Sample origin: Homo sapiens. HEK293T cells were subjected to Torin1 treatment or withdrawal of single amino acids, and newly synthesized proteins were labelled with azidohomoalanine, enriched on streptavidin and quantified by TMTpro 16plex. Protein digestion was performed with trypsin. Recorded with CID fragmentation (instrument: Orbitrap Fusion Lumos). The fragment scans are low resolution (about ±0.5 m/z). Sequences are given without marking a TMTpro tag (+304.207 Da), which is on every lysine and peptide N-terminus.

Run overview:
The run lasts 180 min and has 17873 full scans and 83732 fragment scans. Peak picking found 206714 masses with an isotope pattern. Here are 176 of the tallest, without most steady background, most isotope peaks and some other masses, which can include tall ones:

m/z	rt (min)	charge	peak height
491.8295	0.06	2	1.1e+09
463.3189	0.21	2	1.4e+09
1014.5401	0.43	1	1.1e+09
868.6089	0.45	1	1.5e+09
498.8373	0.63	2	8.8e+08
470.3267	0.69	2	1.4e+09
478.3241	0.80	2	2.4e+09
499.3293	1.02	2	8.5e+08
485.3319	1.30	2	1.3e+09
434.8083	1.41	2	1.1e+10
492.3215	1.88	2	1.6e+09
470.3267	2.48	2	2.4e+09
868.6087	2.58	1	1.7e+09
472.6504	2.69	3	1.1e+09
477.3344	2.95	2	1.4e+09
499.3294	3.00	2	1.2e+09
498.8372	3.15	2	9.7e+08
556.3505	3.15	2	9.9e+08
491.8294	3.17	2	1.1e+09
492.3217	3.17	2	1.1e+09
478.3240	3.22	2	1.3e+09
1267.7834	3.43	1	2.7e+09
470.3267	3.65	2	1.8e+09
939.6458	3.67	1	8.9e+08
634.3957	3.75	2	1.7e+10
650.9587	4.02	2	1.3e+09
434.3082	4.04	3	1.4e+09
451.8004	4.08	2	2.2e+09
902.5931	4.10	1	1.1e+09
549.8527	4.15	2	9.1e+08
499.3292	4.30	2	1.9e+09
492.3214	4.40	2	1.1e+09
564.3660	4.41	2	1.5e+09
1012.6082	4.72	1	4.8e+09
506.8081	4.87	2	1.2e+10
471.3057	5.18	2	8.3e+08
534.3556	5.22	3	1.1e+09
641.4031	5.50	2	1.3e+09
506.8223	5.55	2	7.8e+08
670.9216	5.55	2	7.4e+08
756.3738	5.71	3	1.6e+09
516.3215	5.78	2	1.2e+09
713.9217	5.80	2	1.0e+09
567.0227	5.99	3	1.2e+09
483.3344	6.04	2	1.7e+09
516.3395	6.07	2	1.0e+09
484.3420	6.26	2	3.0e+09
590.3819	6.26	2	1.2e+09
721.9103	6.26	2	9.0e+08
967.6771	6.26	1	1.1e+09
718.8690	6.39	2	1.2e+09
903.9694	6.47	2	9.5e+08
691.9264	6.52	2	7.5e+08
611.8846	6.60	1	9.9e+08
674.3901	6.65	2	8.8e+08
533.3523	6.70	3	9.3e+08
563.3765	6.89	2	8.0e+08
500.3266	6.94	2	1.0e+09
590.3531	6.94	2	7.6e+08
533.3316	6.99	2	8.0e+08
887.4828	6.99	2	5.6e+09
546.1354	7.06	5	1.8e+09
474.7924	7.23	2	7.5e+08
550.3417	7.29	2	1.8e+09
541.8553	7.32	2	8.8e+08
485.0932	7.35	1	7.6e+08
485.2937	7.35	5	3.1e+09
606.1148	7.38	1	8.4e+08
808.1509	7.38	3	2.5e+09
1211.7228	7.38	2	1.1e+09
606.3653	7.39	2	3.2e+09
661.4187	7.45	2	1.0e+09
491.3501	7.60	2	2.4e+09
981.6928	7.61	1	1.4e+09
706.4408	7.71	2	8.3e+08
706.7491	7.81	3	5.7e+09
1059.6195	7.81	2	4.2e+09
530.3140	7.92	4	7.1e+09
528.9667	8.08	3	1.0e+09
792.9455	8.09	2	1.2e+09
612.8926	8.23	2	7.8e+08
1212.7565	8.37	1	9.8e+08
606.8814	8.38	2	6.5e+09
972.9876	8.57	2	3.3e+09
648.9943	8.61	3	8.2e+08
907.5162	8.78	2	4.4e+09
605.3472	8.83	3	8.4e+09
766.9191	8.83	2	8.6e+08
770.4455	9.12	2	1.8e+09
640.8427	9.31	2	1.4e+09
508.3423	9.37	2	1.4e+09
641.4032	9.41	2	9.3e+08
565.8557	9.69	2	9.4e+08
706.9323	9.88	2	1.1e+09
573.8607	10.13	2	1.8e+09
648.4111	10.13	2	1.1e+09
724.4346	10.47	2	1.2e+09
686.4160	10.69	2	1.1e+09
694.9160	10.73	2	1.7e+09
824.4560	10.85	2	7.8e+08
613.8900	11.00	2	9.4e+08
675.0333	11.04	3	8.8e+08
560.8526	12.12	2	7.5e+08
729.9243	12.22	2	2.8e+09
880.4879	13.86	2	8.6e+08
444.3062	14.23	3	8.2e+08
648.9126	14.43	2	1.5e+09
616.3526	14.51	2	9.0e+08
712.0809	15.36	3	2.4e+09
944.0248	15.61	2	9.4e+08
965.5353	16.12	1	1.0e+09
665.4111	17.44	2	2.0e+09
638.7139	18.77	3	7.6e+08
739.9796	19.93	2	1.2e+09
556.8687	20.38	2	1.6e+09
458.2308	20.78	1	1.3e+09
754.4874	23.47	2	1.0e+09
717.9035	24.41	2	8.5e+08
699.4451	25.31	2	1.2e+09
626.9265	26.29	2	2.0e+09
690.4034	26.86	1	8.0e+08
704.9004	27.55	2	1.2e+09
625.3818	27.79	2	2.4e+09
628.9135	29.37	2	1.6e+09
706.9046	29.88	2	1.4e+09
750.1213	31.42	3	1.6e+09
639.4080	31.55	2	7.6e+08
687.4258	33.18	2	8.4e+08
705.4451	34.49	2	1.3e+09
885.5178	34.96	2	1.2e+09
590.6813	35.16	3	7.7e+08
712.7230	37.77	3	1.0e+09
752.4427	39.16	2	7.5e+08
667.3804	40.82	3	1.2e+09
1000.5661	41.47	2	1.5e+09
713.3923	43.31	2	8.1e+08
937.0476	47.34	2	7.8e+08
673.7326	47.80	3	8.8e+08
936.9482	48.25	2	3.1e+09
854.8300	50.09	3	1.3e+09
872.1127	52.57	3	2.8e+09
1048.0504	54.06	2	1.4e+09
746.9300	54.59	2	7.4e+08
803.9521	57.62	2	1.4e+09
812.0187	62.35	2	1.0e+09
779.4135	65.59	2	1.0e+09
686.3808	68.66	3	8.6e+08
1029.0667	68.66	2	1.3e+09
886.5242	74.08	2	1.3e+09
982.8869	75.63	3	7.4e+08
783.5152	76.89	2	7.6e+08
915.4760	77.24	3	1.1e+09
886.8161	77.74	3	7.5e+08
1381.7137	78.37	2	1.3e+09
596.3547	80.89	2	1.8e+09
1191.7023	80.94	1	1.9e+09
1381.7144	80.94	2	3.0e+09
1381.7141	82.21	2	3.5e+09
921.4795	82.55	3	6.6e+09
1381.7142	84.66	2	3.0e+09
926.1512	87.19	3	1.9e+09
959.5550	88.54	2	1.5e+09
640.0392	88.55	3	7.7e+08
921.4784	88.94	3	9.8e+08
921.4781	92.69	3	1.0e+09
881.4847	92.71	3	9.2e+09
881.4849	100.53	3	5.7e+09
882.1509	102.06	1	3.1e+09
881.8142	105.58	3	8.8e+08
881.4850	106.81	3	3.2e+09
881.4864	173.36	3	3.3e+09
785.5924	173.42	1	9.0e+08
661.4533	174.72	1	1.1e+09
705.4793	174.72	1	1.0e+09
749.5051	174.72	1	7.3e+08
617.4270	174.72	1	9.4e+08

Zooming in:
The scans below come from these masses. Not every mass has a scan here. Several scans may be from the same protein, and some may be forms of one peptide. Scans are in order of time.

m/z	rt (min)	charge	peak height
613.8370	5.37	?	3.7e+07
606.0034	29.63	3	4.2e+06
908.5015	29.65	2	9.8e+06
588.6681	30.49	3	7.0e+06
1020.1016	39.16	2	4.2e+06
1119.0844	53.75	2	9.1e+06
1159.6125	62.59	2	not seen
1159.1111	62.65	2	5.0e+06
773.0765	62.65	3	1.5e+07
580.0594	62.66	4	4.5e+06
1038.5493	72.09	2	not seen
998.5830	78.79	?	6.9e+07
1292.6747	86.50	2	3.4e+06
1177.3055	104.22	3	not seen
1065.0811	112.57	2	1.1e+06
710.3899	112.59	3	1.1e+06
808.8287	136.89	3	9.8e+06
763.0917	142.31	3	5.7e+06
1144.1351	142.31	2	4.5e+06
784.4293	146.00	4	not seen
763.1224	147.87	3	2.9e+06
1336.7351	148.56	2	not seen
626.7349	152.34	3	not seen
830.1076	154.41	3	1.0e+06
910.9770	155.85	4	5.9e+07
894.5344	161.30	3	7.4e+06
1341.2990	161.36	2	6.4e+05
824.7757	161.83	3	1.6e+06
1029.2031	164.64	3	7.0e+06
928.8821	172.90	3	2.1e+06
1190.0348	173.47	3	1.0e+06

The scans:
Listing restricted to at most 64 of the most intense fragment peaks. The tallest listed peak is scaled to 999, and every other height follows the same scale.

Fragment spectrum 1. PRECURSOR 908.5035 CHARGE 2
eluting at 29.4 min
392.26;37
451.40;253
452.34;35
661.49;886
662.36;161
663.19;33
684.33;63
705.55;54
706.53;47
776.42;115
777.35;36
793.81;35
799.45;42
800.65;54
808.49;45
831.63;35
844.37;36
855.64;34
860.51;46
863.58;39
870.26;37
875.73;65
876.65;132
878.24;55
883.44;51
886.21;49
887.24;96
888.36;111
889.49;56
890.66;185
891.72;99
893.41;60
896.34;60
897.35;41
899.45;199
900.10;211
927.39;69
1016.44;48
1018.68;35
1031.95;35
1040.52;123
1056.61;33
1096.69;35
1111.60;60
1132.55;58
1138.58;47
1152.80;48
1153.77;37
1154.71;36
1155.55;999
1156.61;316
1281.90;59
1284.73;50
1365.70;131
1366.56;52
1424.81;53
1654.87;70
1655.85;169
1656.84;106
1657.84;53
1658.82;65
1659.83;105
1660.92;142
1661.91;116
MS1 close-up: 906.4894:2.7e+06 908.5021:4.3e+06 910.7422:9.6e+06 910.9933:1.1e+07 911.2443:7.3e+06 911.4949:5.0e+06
Candidate sequences:
1) SYENELDPLK, 99%
From: DNA repair protein RAD50 (RAD50, Q92878)
Matched peaks: b(1) (392.26); y(1) (451.40); y(1) isotope (452.34); y(3) (661.49); y(3) isotope (662.36); b(3) (684.33); y(4) (776.42); y(4) isotope (777.35); b(5) (927.39); y(6) (1018.68); b(6) (1040.52); b(7)-NH3 (1138.58); b(7) (1155.55); b(7) isotope (1156.61); b(9) (1365.70); b(9) isotope (1366.56); y(9) (1424.81)

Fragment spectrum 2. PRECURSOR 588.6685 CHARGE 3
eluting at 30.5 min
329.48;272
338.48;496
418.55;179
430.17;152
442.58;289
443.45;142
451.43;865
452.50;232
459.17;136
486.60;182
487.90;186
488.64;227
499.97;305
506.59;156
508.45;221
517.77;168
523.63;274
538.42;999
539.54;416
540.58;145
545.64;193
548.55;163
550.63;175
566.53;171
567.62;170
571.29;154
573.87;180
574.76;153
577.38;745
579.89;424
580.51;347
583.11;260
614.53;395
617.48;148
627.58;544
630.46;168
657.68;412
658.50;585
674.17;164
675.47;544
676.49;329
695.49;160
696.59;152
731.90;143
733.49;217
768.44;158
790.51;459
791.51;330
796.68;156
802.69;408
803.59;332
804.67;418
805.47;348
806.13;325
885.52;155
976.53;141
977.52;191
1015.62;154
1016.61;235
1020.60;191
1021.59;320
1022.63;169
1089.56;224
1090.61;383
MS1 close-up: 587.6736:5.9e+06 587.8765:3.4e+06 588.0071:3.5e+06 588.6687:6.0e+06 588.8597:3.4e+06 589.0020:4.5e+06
Candidate sequences:
1) QLEDWLHSK, 99%
From: DNA repair protein RAD50 (RAD50, Q92878)
Matched peaks: y(3)++ or b(3)++ (338.48); y(1) (451.43); y(1) isotope (452.50); y(5)++ (487.90); y(2) (538.42); y(2) isotope (539.54); y(6)++ or b(6)++ (545.64); b(8)++ (657.68); y(3) or b(3) (675.47); b(4) (790.51); b(5) (976.53); b(6) or y(6) (1089.56)

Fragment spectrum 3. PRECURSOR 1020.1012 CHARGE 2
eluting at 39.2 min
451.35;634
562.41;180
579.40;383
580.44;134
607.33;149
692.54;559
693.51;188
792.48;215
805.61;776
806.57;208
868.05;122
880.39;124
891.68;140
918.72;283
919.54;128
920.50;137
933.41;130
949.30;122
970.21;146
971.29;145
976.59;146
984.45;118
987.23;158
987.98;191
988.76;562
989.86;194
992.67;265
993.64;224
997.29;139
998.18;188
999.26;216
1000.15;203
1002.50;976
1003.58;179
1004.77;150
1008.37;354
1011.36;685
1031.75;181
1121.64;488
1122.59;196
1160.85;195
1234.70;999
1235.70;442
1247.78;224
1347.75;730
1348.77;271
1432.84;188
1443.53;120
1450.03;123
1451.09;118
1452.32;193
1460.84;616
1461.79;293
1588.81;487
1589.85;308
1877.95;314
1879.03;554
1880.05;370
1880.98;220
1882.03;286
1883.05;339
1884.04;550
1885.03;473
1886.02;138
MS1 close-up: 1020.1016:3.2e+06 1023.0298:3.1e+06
Candidate sequences:
1) SSQGQSELILLQK, 99%
From: eIF5-mimic protein 1 (BZW2, Q9Y6E2)
Matched peaks: y(1) or a(2) (451.35); y(2)-NH3 (562.41); y(2) or a(3) (579.40); b(3) (607.33); y(3) (692.54); y(3) isotope (693.51); b(5) (792.48); y(4) (805.61); y(4) isotope (806.57); y(5) (918.72); y(5) isotope (919.54); parent-H2O++ (1011.36); y(6) (1031.75); b(8) (1121.64); b(8) isotope (1122.59); y(7) (1160.85); b(9) (1234.70); b(9) isotope (1235.70); y(8) (1247.78); b(10) (1347.75); b(10) isotope (1348.77); y(10) (1432.84); b(11) (1460.84); b(11) isotope (1461.79); b(12) (1588.81); b(12) isotope (1589.85)

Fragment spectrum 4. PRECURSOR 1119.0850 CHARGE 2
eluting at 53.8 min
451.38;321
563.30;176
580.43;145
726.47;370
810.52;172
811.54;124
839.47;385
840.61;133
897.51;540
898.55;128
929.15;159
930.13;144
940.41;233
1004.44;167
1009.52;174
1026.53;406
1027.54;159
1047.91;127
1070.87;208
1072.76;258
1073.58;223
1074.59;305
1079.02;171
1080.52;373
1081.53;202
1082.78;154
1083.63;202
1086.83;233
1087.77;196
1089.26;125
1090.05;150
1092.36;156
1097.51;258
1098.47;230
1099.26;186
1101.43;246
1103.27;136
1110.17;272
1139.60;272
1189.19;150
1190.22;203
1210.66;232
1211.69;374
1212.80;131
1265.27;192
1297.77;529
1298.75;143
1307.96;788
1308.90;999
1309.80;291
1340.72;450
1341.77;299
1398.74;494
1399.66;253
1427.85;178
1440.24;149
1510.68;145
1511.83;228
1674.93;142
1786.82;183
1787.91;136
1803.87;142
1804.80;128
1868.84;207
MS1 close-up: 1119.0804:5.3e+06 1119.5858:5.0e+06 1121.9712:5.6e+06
Candidate sequences:
1) EEYITSALESTEEK, 99%
From: Kinesin-like protein KIF11 (KIF11, P52732)
Matched peaks: y(1) (451.38); b(2) (563.30); y(2) (580.43); b(3) (726.47); y(4) (810.52); b(4) (839.47); b(4) isotope (840.61); y(5) (897.51); y(5) isotope (898.55); b(5) (940.41); b(6)-H2O or y(6)-NH3 (1009.52); y(6) (1026.53); b(6) (1027.54); b(7)-H2O (1080.52); b(7)-H2O isotope (1081.53); parent-H2O++ (1110.17); y(7) (1139.60); y(8) (1210.66); b(8) (1211.69); b(8) isotope (1212.80); y(9) (1297.77); y(9) isotope (1298.75); b(9) (1340.72); b(9) isotope (1341.77); y(10) (1398.74); y(10) isotope (1399.66); b(10) (1427.85); b(11)-H2O (1510.68); y(11) (1511.83); y(12) (1674.93); b(13) (1786.82); b(13) isotope (1787.91); y(13) (1803.87); y(13) isotope (1804.80)

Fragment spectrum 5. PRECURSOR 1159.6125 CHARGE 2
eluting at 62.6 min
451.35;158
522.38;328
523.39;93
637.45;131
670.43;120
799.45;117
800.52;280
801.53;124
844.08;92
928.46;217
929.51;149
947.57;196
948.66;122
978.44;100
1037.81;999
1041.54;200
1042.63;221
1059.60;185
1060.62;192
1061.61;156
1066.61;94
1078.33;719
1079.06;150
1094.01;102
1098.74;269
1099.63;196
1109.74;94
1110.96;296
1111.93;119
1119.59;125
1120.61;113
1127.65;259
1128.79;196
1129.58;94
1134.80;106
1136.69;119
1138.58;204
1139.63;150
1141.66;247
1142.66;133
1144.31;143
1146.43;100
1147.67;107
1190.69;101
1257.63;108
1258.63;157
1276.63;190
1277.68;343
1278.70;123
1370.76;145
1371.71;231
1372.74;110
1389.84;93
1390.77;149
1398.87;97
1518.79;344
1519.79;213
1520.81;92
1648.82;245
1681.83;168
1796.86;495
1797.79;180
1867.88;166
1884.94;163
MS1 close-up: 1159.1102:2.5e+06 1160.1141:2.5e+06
Candidate sequences:
1) EHVEEISELFYDAK at M+1, 99%
From: RuvB-like 1 (RUVBL1, Q9Y265)
Matched peaks: y(1) (451.35); y(2) (522.38); y(2) isotope (523.39); y(3) (637.45); b(3) (670.43); b(4) (799.45); y(4) (800.52); y(4) isotope (801.53); b(5) (928.46); y(5) (947.57); y(5) isotope (948.66); b(6) (1041.54); y(6)-H2O (1042.63); y(6) (1060.62); y(6) isotope (1061.61); b(8) (1257.63); y(8) (1276.63); b(9) (1370.76); y(9) (1389.84); y(10) (1518.79); y(10) isotope (1519.79)

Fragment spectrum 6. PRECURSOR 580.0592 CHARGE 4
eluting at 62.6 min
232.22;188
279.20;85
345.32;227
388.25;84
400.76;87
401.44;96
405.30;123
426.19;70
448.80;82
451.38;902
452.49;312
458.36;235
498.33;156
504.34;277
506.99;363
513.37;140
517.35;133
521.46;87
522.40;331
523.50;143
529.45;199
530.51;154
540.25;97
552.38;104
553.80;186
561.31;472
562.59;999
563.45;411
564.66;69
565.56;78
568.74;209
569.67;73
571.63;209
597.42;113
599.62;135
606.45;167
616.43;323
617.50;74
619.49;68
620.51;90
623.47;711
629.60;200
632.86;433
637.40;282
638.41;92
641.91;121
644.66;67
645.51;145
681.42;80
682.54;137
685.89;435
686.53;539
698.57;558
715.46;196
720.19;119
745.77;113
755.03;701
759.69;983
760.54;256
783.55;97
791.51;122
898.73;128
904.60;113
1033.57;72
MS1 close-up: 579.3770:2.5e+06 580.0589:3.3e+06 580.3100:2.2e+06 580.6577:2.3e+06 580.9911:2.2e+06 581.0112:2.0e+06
Candidate sequences:
1) EHVEEISELFYDAK, 99%
From: RuvB-like 1 (RUVBL1, Q9Y265)
Matched peaks: y(1) (451.38); y(1) isotope (452.49); y(2)-H2O (504.34); b(6)++ (521.46); y(2) (522.40); y(2) isotope (523.50); y(3)-H2O (619.49); b(8)-H2O++ or y(3)-NH3 (620.51); b(8)++ (629.60); y(3) (637.40); y(3) isotope (638.41); b(9)++ (685.89); b(10)++ (759.69); y(4)-NH3 (783.55); b(12)++ (898.73)

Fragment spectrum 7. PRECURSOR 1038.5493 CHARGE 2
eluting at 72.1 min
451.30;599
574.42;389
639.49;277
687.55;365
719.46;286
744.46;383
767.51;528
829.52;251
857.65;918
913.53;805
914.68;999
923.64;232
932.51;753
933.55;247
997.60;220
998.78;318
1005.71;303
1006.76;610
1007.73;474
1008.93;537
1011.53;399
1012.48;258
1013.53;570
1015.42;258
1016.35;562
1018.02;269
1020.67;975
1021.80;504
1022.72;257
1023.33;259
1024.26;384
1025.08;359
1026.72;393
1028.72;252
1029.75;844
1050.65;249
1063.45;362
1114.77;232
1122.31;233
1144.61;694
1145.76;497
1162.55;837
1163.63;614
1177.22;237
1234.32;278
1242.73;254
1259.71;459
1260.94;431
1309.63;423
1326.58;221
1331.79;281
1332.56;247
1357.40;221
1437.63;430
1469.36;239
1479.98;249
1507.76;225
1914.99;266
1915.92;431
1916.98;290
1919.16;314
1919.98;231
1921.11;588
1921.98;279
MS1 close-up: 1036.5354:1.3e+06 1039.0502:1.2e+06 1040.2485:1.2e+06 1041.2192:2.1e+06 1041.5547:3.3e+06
Candidate sequences:
1) TYTFDMVFGASTK, 99%
From: Kinesin-like protein KIF11 (KIF11, P52732)
Matched peaks: y(1) (451.30); y(3) (639.49); y(5) (767.51); y(6) (914.68); b(5) (932.51); b(5) isotope (933.55); y(7) (1013.53); parent-H2O++ (1029.75); b(6) (1063.45); y(8) (1144.61); y(8) isotope (1145.76); b(7) (1162.55); b(7) isotope (1163.63); y(9)-NH3 (1242.73); y(9) (1259.71); b(8) (1309.63); b(10) (1437.63); y(11) (1507.76)

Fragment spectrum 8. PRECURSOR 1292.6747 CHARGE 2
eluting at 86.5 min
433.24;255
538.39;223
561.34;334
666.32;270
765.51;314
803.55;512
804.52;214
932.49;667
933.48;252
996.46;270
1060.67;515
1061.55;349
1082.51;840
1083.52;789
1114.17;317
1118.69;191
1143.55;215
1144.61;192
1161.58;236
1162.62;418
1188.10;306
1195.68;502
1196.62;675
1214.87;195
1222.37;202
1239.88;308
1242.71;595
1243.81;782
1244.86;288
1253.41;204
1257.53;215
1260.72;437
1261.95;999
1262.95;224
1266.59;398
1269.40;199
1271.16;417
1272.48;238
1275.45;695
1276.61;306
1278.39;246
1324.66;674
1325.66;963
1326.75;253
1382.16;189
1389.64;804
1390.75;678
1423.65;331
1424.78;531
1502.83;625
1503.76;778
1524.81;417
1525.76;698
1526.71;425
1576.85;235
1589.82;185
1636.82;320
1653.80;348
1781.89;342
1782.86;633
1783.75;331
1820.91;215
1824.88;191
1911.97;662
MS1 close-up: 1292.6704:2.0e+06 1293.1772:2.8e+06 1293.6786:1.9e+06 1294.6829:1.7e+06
Candidate sequences:
1) QQLEEQTVELSTEVQSLYR, 99%
From: DNA repair protein RAD50 (RAD50, Q92878)
Matched peaks: b(1) (433.24); y(4) (538.39); b(2) (561.34); y(5) (666.32); y(6) (765.51); b(4) (803.55); b(4) isotope (804.52); b(5) (932.49); b(5) isotope (933.48); b(6) (1060.67); b(6) isotope (1061.55); y(9) (1082.51); b(7)-H2O (1143.55); b(7) (1161.58); y(10) (1195.68); b(8)-H2O (1242.71); b(8) (1260.72); y(11) (1324.66); b(9) (1389.64); b(9) isotope (1390.75); y(12) (1423.65); b(10) (1502.83); y(13) (1524.81); b(11) (1589.82); y(15) (1781.89)

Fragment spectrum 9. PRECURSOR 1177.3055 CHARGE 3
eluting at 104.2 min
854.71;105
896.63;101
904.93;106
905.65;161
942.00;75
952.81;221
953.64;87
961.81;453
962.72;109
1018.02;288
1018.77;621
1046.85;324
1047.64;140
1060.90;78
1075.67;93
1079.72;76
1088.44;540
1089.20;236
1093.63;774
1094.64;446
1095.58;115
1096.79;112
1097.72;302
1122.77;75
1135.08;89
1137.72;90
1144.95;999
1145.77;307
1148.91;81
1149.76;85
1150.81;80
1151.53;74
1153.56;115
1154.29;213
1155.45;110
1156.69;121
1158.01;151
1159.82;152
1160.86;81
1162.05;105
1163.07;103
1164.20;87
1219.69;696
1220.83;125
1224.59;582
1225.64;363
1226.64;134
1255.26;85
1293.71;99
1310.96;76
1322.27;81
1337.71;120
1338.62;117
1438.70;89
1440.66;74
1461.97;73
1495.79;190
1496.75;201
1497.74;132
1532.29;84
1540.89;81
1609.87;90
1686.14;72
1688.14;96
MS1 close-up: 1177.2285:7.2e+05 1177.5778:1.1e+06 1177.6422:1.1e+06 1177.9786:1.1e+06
Candidate sequences:
1) LKNDIEEQETLLGTIMPEEESAK, 90%
From: DNA repair protein RAD50 (RAD50, Q92878)
Matched peaks: b(9)++ (854.71); b(10)++ (904.93); b(11)++ (961.81); b(12)++ (1018.02); b(13)++ (1046.85); y(7)-H2O (1075.67); b(4) (1079.72); y(7) (1093.63); y(7) isotope (1094.64); b(15)-H2O++ (1144.95); b(15)++ (1153.56); y(8) (1224.59); y(8) isotope (1225.64); y(9) (1337.71); y(9) isotope (1338.62); y(10) (1438.70); y(11) (1495.79)

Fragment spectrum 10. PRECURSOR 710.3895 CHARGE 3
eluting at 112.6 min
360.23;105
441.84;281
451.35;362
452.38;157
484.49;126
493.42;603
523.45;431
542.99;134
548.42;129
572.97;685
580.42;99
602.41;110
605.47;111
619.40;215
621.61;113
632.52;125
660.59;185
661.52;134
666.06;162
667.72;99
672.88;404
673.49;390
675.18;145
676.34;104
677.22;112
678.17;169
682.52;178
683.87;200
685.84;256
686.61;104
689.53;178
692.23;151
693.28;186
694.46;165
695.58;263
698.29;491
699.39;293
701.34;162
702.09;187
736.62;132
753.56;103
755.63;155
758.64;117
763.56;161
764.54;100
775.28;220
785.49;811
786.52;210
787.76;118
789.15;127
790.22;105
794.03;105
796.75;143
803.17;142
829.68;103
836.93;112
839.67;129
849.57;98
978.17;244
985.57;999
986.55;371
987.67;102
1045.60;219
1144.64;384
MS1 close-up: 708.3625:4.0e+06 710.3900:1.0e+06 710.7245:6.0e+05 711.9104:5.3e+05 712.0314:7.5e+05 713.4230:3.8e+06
Candidate sequences:
1) FYGLPYVPNTAWQLR, 90%
From: Mitochondrial intermediate peptidase (MIPEP, Q99797)
Matched peaks: y(8)++ (493.42); b(6)++ (523.45); y(9)++ (542.99); b(7)++ (572.97); y(4) (602.41); b(8)++ (621.61); y(11)++ (672.88); y(5) (673.49); b(11)-H2O++ (755.63); b(4) (785.49); b(4) isotope (786.52); y(14)++ (839.67); b(14)++ (978.17); y(8) (985.57); y(8) isotope (986.55); b(6) (1045.60); b(7) (1144.64)

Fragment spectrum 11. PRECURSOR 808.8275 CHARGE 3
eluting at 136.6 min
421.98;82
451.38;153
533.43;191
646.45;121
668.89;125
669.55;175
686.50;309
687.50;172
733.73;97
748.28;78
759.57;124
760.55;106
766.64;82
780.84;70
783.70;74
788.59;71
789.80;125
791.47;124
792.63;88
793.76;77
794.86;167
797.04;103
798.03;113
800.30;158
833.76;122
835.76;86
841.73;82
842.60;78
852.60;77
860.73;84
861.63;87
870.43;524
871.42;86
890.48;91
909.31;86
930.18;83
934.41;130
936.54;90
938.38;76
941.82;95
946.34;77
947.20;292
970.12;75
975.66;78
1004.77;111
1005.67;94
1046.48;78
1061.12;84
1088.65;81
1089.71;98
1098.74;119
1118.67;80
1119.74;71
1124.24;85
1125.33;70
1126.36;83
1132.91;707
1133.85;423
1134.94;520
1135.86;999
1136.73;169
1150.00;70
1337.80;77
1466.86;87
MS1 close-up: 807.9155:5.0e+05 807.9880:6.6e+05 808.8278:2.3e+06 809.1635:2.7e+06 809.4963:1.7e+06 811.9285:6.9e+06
Candidate sequences:
1) LDLITVEAFKPILSTR, 99%
From: Proteasome assembly chaperone 1 (PSMG1, O95456)
Matched peaks: b(2) (533.43); b(3) (646.45); y(9)++ (668.89); y(6) (686.50); y(6) isotope (687.50); y(10)++ (733.73); b(4) (759.57); y(12)++ (833.76); b(5) (860.73); b(10)++ (870.43); y(13)++ (890.48); b(7) (1088.65); y(7) (1118.67); y(7) isotope (1119.74)

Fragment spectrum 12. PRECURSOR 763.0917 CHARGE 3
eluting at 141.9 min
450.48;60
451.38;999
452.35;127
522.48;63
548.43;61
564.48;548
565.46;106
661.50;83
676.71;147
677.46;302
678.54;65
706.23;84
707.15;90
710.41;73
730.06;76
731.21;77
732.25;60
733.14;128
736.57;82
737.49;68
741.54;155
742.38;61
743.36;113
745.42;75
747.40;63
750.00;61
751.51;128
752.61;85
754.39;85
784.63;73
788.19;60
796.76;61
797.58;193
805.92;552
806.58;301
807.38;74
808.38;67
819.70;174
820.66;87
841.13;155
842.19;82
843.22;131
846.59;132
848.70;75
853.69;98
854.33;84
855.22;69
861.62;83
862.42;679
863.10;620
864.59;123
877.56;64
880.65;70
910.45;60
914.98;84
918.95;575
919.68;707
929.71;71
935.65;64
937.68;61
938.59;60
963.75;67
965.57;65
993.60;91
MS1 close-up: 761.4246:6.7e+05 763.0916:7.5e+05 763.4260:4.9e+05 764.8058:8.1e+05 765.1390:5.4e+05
Candidate sequences:
1) NLNSLFNNMEELIK, 99%
From: Kinesin-like protein KIF11 (KIF11, P52732)
Matched peaks: y(1) (451.38); y(1) isotope (452.35); y(2) (564.48); y(2) isotope (565.46); y(3) (677.46); y(3) isotope (678.54); b(10)++ (741.54); b(11)++ (805.92); y(4) (806.58); y(4) isotope (807.38); b(5) (846.59); b(12)-H2O++ (853.69); b(12)++ (862.42); b(13)++ (918.95); y(5) (935.65); b(6) (993.60)

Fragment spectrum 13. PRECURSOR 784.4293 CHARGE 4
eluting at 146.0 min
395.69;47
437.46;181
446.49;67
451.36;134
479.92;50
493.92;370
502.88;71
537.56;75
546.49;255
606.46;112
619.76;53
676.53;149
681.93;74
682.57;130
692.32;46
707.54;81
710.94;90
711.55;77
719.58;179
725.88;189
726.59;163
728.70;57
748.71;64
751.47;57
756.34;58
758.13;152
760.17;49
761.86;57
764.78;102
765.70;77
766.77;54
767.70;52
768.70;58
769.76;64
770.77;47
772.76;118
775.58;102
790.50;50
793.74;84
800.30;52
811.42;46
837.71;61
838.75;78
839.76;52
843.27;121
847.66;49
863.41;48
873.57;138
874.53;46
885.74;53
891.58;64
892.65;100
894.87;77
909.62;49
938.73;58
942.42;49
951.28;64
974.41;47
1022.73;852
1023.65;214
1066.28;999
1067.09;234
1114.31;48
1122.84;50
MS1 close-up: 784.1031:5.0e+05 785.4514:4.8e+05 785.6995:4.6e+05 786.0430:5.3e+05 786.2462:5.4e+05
Candidate sequences:
1) TSIIATISPASLNLEETLSTLEYAHR, 90%
From: Kinesin-like protein KIF11 (KIF11, P52732)
Matched peaks: y(4) (546.49); b(3) (606.46); b(4) (719.58); b(5) (790.50); y(14)++ (838.75); b(6)-H2O (873.57); b(6)-H2O isotope (874.53); b(6) (891.58); y(16)++ (938.73); y(18)++ (1022.73); y(19)++ (1066.28); y(20)++ (1122.84)

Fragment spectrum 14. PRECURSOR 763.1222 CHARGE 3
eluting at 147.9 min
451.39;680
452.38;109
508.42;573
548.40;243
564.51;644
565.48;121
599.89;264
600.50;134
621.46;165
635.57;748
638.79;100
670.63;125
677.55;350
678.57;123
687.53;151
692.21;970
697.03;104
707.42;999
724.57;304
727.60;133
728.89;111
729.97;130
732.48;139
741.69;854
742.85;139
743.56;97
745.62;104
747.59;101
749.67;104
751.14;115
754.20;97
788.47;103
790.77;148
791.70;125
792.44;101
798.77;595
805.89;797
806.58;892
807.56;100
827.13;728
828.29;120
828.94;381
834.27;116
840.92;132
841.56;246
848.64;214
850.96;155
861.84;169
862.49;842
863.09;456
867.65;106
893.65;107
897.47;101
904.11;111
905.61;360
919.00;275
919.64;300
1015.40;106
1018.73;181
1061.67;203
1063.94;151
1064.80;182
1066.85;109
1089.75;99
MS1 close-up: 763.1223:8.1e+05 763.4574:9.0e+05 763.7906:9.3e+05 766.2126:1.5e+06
Candidate sequences:
1) ENIESLAHALVEIIK, 99%
From: DNA repair protein RAD50 (RAD50, Q92878)
Matched peaks: y(1) (451.39); y(1) isotope (452.38); b(2) (548.40); y(2) (564.51); y(2) isotope (565.48); b(8)++ (599.89); b(9)++ (635.57); y(3) (677.55); y(3) isotope (678.57); b(10)++ (692.21); b(11)++ (741.69); y(11)++ (749.67); b(12)++ (805.89); y(4) (806.58); y(4) isotope (807.56); b(13)++ (862.49); y(5) (905.61); y(6) (1018.73); b(7) (1061.67); y(7) (1089.75)

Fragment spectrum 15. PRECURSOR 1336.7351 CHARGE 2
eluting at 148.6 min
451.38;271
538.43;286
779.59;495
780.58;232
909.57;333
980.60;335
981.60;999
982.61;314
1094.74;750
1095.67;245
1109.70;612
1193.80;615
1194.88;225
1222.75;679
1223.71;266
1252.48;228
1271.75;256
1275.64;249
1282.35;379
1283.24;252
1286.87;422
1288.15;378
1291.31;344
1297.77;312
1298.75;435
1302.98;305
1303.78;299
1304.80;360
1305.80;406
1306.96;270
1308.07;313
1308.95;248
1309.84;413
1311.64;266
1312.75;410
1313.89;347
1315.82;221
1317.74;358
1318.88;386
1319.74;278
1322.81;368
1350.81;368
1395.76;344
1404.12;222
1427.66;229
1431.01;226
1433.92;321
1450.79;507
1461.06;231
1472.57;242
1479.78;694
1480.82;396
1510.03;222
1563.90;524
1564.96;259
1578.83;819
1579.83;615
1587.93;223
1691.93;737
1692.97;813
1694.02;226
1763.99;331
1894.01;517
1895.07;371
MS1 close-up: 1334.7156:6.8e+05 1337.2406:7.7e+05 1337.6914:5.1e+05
Candidate sequences:
1) VFQTEAELQEVISDLQSK, 99%
From: DNA repair protein RAD50 (RAD50, Q92878)
Matched peaks: y(1) (451.38); y(2) (538.43); y(4) (779.59); b(5) (909.57); b(6) (980.60); y(6) (981.60); y(6) isotope (982.61); y(7) (1094.74); y(7) isotope (1095.67); b(7) (1109.70); y(8) (1193.80); y(8) isotope (1194.88); b(8) (1222.75); b(8) isotope (1223.71); y(9) (1322.81); b(9) (1350.81); y(10) (1450.79); b(10) (1479.78); b(10) isotope (1480.82); y(11) (1563.90); y(11) isotope (1564.96); b(11) (1578.83); b(11) isotope (1579.83); b(12) (1691.93); y(12) (1692.97); y(12) isotope (1694.02); y(13) (1763.99); b(14) (1894.01); b(14) isotope (1895.07)

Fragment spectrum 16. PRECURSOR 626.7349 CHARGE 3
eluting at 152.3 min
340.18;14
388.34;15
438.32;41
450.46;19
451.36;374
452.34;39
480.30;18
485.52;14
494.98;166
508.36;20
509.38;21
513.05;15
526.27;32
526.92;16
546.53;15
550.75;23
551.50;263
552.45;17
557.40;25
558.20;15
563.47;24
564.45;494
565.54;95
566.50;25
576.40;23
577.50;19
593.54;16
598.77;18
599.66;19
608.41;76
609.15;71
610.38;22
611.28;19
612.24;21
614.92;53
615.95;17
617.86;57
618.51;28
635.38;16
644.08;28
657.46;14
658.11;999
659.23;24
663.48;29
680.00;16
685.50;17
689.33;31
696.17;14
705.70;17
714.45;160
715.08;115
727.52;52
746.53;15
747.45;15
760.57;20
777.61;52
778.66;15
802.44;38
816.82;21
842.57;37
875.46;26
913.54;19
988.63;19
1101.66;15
Candidate sequences:
1) TVLQELINVLK, 99%
From: Kinesin-like protein KIF11 (KIF11, P52732)
Matched peaks: b(5)++ (438.32); y(1) (451.36); y(1) isotope (452.34); b(6)++ (494.98); b(7)++ (551.50); y(2) (564.45); y(2) isotope (565.54); b(8)++ (608.41); b(3) (618.51); b(9)++ (658.11); y(3) (663.48); b(10)++ (714.45); y(4)-NH3 (760.57); y(4) (777.61); y(4) isotope (778.66); b(5) (875.46)

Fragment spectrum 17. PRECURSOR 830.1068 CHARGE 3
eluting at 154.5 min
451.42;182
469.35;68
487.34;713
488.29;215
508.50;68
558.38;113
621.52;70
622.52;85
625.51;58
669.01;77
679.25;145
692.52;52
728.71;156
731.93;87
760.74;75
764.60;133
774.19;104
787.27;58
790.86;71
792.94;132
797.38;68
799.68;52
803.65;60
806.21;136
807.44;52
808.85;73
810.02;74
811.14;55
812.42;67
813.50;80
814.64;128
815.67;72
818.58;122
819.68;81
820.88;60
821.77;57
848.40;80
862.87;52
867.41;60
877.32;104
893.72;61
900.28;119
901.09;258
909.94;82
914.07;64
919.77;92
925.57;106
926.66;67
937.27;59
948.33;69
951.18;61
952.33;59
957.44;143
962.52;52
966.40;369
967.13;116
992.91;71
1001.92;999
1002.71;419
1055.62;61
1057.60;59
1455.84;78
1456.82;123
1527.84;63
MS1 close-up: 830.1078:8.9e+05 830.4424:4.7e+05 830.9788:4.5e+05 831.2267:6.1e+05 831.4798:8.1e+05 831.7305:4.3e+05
Candidate sequences:
1) YADTLFDILVAGSM[+15.9949]LAPGGTR, 90%
From: eIF5-mimic protein 1 (BZW2, Q9Y6E2)
Matched peaks: y(5)-H2O (469.35); y(5) (487.34); y(5) isotope (488.29); y(6) (558.38); b(8)++ (622.52); b(10)++ or y(15)-H2O++ (728.71); y(8) (818.58); y(8) isotope (819.68); y(10) (962.52); b(15)++ (966.40); b(16)++ (1001.92); b(10) (1455.84); y(15)-NH3 (1456.82)

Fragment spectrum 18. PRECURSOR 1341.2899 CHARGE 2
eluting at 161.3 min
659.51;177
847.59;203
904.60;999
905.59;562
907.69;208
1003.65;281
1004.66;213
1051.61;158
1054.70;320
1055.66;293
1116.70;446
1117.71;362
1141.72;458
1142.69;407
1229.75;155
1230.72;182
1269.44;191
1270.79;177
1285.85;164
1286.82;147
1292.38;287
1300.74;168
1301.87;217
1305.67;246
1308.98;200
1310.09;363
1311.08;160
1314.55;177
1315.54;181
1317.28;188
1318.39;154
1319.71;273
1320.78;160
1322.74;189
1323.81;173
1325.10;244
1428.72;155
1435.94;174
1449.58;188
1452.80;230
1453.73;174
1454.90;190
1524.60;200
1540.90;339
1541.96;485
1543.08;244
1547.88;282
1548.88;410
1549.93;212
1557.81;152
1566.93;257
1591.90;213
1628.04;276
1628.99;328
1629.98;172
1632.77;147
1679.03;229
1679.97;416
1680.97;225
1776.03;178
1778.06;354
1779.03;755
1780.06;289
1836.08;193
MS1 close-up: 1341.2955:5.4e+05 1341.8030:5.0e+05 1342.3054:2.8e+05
Candidate sequences:
1) QIITFFSPLTILVGPNGAGK, 90%
From: DNA repair protein RAD50 (RAD50, Q92878)
Matched peaks: b(3) (659.51); y(6) (847.59); y(7) (904.60); y(7) isotope (905.59); b(5) (907.69); y(8) (1003.65); y(8) isotope (1004.66); b(6) (1054.70); y(9) (1116.70); y(9) isotope (1117.71); b(7) (1141.72); b(7) isotope (1142.69); y(10) (1229.75); b(10)-NH3 (1435.94); b(10) (1452.80); b(10) isotope (1453.73); y(13) (1540.90); b(11)-H2O (1547.88); y(14) (1628.04); y(14) isotope (1628.99); b(12) (1679.03); b(13) (1778.06)

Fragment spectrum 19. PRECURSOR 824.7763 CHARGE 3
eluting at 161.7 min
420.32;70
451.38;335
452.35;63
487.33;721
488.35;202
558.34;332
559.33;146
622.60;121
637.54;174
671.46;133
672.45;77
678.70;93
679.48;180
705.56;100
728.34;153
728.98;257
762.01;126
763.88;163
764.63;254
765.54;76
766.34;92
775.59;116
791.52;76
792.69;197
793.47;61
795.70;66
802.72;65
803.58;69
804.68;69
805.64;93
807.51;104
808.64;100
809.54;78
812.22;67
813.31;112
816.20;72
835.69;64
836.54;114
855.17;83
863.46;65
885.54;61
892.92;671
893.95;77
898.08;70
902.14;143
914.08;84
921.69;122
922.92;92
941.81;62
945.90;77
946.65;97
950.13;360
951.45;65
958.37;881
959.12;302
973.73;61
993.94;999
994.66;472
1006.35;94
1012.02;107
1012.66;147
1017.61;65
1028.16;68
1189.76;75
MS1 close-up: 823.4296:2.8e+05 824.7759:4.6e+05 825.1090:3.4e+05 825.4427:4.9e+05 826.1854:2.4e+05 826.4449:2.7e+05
Against scan 17, the neutral mass is about 15.99 Da lighter. Shared peaks include scan 17's y(5) and y(6). Shifted by that mass, divided by the ion's charge: scan 17's b(15)++ to 958.37, b(16)++ to 993.94, y(10) to 946.65.
Candidate sequences:
1) YADTLFDILVAGSMLAPGGTR, 90%
From: eIF5-mimic protein 1 (BZW2, Q9Y6E2)
Matched peaks: y(5) (487.33); y(5) isotope (488.35); y(6) (558.34); y(6) isotope (559.33); y(7) (671.46); y(7) isotope (672.45); b(10)++ (728.34); b(11)++ (763.88); b(12)++ (792.69); y(10) (946.65); b(15)++ (958.37); b(16)++ (993.94); y(11) (1017.61)

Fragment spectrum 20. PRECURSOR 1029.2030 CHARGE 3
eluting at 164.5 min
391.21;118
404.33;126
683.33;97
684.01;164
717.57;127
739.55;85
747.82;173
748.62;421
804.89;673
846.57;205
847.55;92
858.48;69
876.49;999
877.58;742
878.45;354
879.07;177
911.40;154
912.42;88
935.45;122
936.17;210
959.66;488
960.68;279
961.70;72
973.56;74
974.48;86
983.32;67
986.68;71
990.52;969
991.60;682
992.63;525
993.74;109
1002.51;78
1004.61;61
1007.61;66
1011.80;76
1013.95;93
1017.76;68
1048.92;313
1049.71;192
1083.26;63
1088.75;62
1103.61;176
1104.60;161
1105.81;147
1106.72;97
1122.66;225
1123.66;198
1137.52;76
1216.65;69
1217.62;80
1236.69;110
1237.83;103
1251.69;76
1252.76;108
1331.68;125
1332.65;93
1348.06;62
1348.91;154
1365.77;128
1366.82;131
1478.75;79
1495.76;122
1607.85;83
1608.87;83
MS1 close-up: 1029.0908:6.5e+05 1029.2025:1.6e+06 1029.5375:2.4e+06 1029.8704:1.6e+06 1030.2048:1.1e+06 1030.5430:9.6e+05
Candidate sequences:
1) VSLLEIYNEELFDLLNPSSDVSER, 99%
From: Kinesin-like protein KIF11 (KIF11, P52732)
Matched peaks: y(3) (391.21); b(1) (404.33); b(4) (717.57); b(5) (846.57); b(5) isotope (847.55); y(8)-H2O (858.48); y(8) (876.49); b(13)++ (935.45); b(6) (959.66); b(6) isotope (960.68); b(14)-H2O++ (983.32); y(9) (990.52); y(9) isotope (991.60); b(15)++ (1048.92); y(10) (1103.61); b(7) (1122.66); b(7) isotope (1123.66); y(11) (1216.65); b(8) (1236.69); b(8) isotope (1237.83); y(12) (1331.68); y(12) isotope (1332.65); b(9) (1365.77); b(9) isotope (1366.82); y(13) (1478.75); b(11) (1607.85); b(11) isotope (1608.87)

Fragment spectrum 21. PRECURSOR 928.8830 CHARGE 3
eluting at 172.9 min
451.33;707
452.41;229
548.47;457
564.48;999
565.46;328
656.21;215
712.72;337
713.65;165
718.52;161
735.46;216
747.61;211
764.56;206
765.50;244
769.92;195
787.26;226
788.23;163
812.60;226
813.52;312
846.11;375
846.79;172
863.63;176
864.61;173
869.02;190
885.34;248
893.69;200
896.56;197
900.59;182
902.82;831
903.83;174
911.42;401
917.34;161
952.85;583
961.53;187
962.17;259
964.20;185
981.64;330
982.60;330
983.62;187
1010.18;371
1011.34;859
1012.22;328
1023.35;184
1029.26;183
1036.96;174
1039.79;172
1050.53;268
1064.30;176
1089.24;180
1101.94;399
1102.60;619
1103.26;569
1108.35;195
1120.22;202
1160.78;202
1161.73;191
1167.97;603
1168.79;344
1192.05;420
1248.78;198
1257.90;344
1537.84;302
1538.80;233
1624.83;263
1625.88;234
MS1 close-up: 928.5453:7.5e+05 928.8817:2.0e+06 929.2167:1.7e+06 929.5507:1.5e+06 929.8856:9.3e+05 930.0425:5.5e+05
Candidate sequences:
1) TDLLSSLEM[+15.9949]ILSPTVVSILK at M+1, 90%
From: Kinesin-like protein KIF11 (KIF11, P52732)
Matched peaks: y(1) (451.33); y(1) isotope (452.41); y(2) (564.48); y(2) isotope (565.46); b(10)++ (712.72); b(4) or y(4)-NH3 (747.61); y(4) (764.56); b(12)++ (812.60); y(5) (863.63); b(14)-H2O++ (902.82); b(14)++ (911.42); b(15)++ (961.53); b(18)-H2O++ (1101.94); y(8) (1160.78)

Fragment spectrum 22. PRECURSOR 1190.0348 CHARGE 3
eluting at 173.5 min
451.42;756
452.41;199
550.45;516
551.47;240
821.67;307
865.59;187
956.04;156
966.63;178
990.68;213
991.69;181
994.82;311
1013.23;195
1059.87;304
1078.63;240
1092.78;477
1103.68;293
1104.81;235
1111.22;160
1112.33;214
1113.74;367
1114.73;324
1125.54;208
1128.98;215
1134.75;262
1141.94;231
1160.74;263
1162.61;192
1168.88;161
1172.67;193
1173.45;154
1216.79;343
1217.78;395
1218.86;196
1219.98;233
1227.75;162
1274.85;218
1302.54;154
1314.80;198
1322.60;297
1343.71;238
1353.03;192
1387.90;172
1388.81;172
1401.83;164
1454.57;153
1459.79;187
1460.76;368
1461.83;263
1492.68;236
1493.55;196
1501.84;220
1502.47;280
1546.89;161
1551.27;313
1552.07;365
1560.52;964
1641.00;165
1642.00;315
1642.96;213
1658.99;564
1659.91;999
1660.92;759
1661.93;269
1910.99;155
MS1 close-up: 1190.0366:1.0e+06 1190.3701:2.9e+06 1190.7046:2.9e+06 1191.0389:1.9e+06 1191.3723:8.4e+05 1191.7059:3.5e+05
Candidate sequences:
1) LAMLSGILLGNGTLPATILTSLFTDSLVK, 90%
From: eIF5-mimic protein 1 (BZW2, Q9Y6E2)
Matched peaks: y(1) (451.42); y(1) isotope (452.41); y(2) (550.45); y(2) isotope (551.47); y(5) (865.59); y(6) (966.63); b(7) (990.68); b(8) (1103.68); b(8) isotope (1104.81); y(7) (1113.74); y(7) isotope (1114.73); b(9) (1216.79); b(11) (1387.90); b(11) isotope (1388.81); y(12) (1641.00); b(14) (1658.99)

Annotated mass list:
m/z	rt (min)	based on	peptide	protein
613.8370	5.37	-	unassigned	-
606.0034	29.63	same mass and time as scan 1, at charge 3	SYENELDPLK	RAD50
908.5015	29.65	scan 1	SYENELDPLK	RAD50
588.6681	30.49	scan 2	QLEDWLHSK	RAD50
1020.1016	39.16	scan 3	SSQGQSELILLQK	BZW2
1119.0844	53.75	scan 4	EEYITSALESTEEK	KIF11
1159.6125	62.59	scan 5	EHVEEISELFYDAK at M+1	RUVBL1
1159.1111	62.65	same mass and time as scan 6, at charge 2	EHVEEISELFYDAK	RUVBL1
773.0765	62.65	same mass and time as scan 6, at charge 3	EHVEEISELFYDAK	RUVBL1
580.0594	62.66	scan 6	EHVEEISELFYDAK	RUVBL1
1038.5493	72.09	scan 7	TYTFDMVFGASTK	KIF11
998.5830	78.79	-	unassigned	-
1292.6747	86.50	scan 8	QQLEEQTVELSTEVQSLYR	RAD50
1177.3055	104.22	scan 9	LKNDIEEQETLLGTIMPEEESAK	RAD50
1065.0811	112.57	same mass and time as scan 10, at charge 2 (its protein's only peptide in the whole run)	FYGLPYVPNTAWQLR	MIPEP (rests on one peptide)
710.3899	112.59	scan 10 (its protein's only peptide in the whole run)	FYGLPYVPNTAWQLR	MIPEP (rests on one peptide)
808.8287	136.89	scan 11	LDLITVEAFKPILSTR	PSMG1
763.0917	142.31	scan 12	NLNSLFNNMEELIK	KIF11
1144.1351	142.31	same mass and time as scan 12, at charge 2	NLNSLFNNMEELIK	KIF11
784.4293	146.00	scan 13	TSIIATISPASLNLEETLSTLEYAHR	KIF11
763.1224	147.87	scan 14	ENIESLAHALVEIIK	RAD50
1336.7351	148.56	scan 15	VFQTEAELQEVISDLQSK	RAD50
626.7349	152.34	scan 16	TVLQELINVLK	KIF11
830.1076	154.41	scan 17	YADTLFDILVAGSM[+15.9949]LAPGGTR	BZW2
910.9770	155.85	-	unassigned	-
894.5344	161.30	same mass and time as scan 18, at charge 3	QIITFFSPLTILVGPNGAGK	RAD50
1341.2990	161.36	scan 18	QIITFFSPLTILVGPNGAGK	RAD50
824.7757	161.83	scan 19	YADTLFDILVAGSMLAPGGTR	BZW2
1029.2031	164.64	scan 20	VSLLEIYNEELFDLLNPSSDVSER	KIF11
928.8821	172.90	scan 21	TDLLSSLEM[+15.9949]ILSPTVVSILK at M+1	KIF11
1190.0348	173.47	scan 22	LAMLSGILLGNGTLPATILTSLFTDSLVK	BZW2

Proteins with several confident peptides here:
- Scans 1, 2, 8, 9, 14, 15 and 18: 7 peptides of DNA repair protein RAD50 (RAD50, Q92878). These scans cover residues 23-42, 243-252, 575-583, 687-704, 764-786, 885-903 and 1240-1254 of its 1312 residues.
- Scans 3, 17, 19 and 22: 3 peptides of eIF5-mimic protein 1 (BZW2, Q9Y6E2). These scans cover residues 64-84, 151-179 and 333-345 of its 419 residues.
- Scans 4, 7, 12, 13, 16, 20 and 21: 7 peptides of Kinesin-like protein KIF11 (KIF11, P52732). These scans cover residues 65-77, 158-181, 330-355, 478-491, 537-550 and 619-649 of its 1056 residues.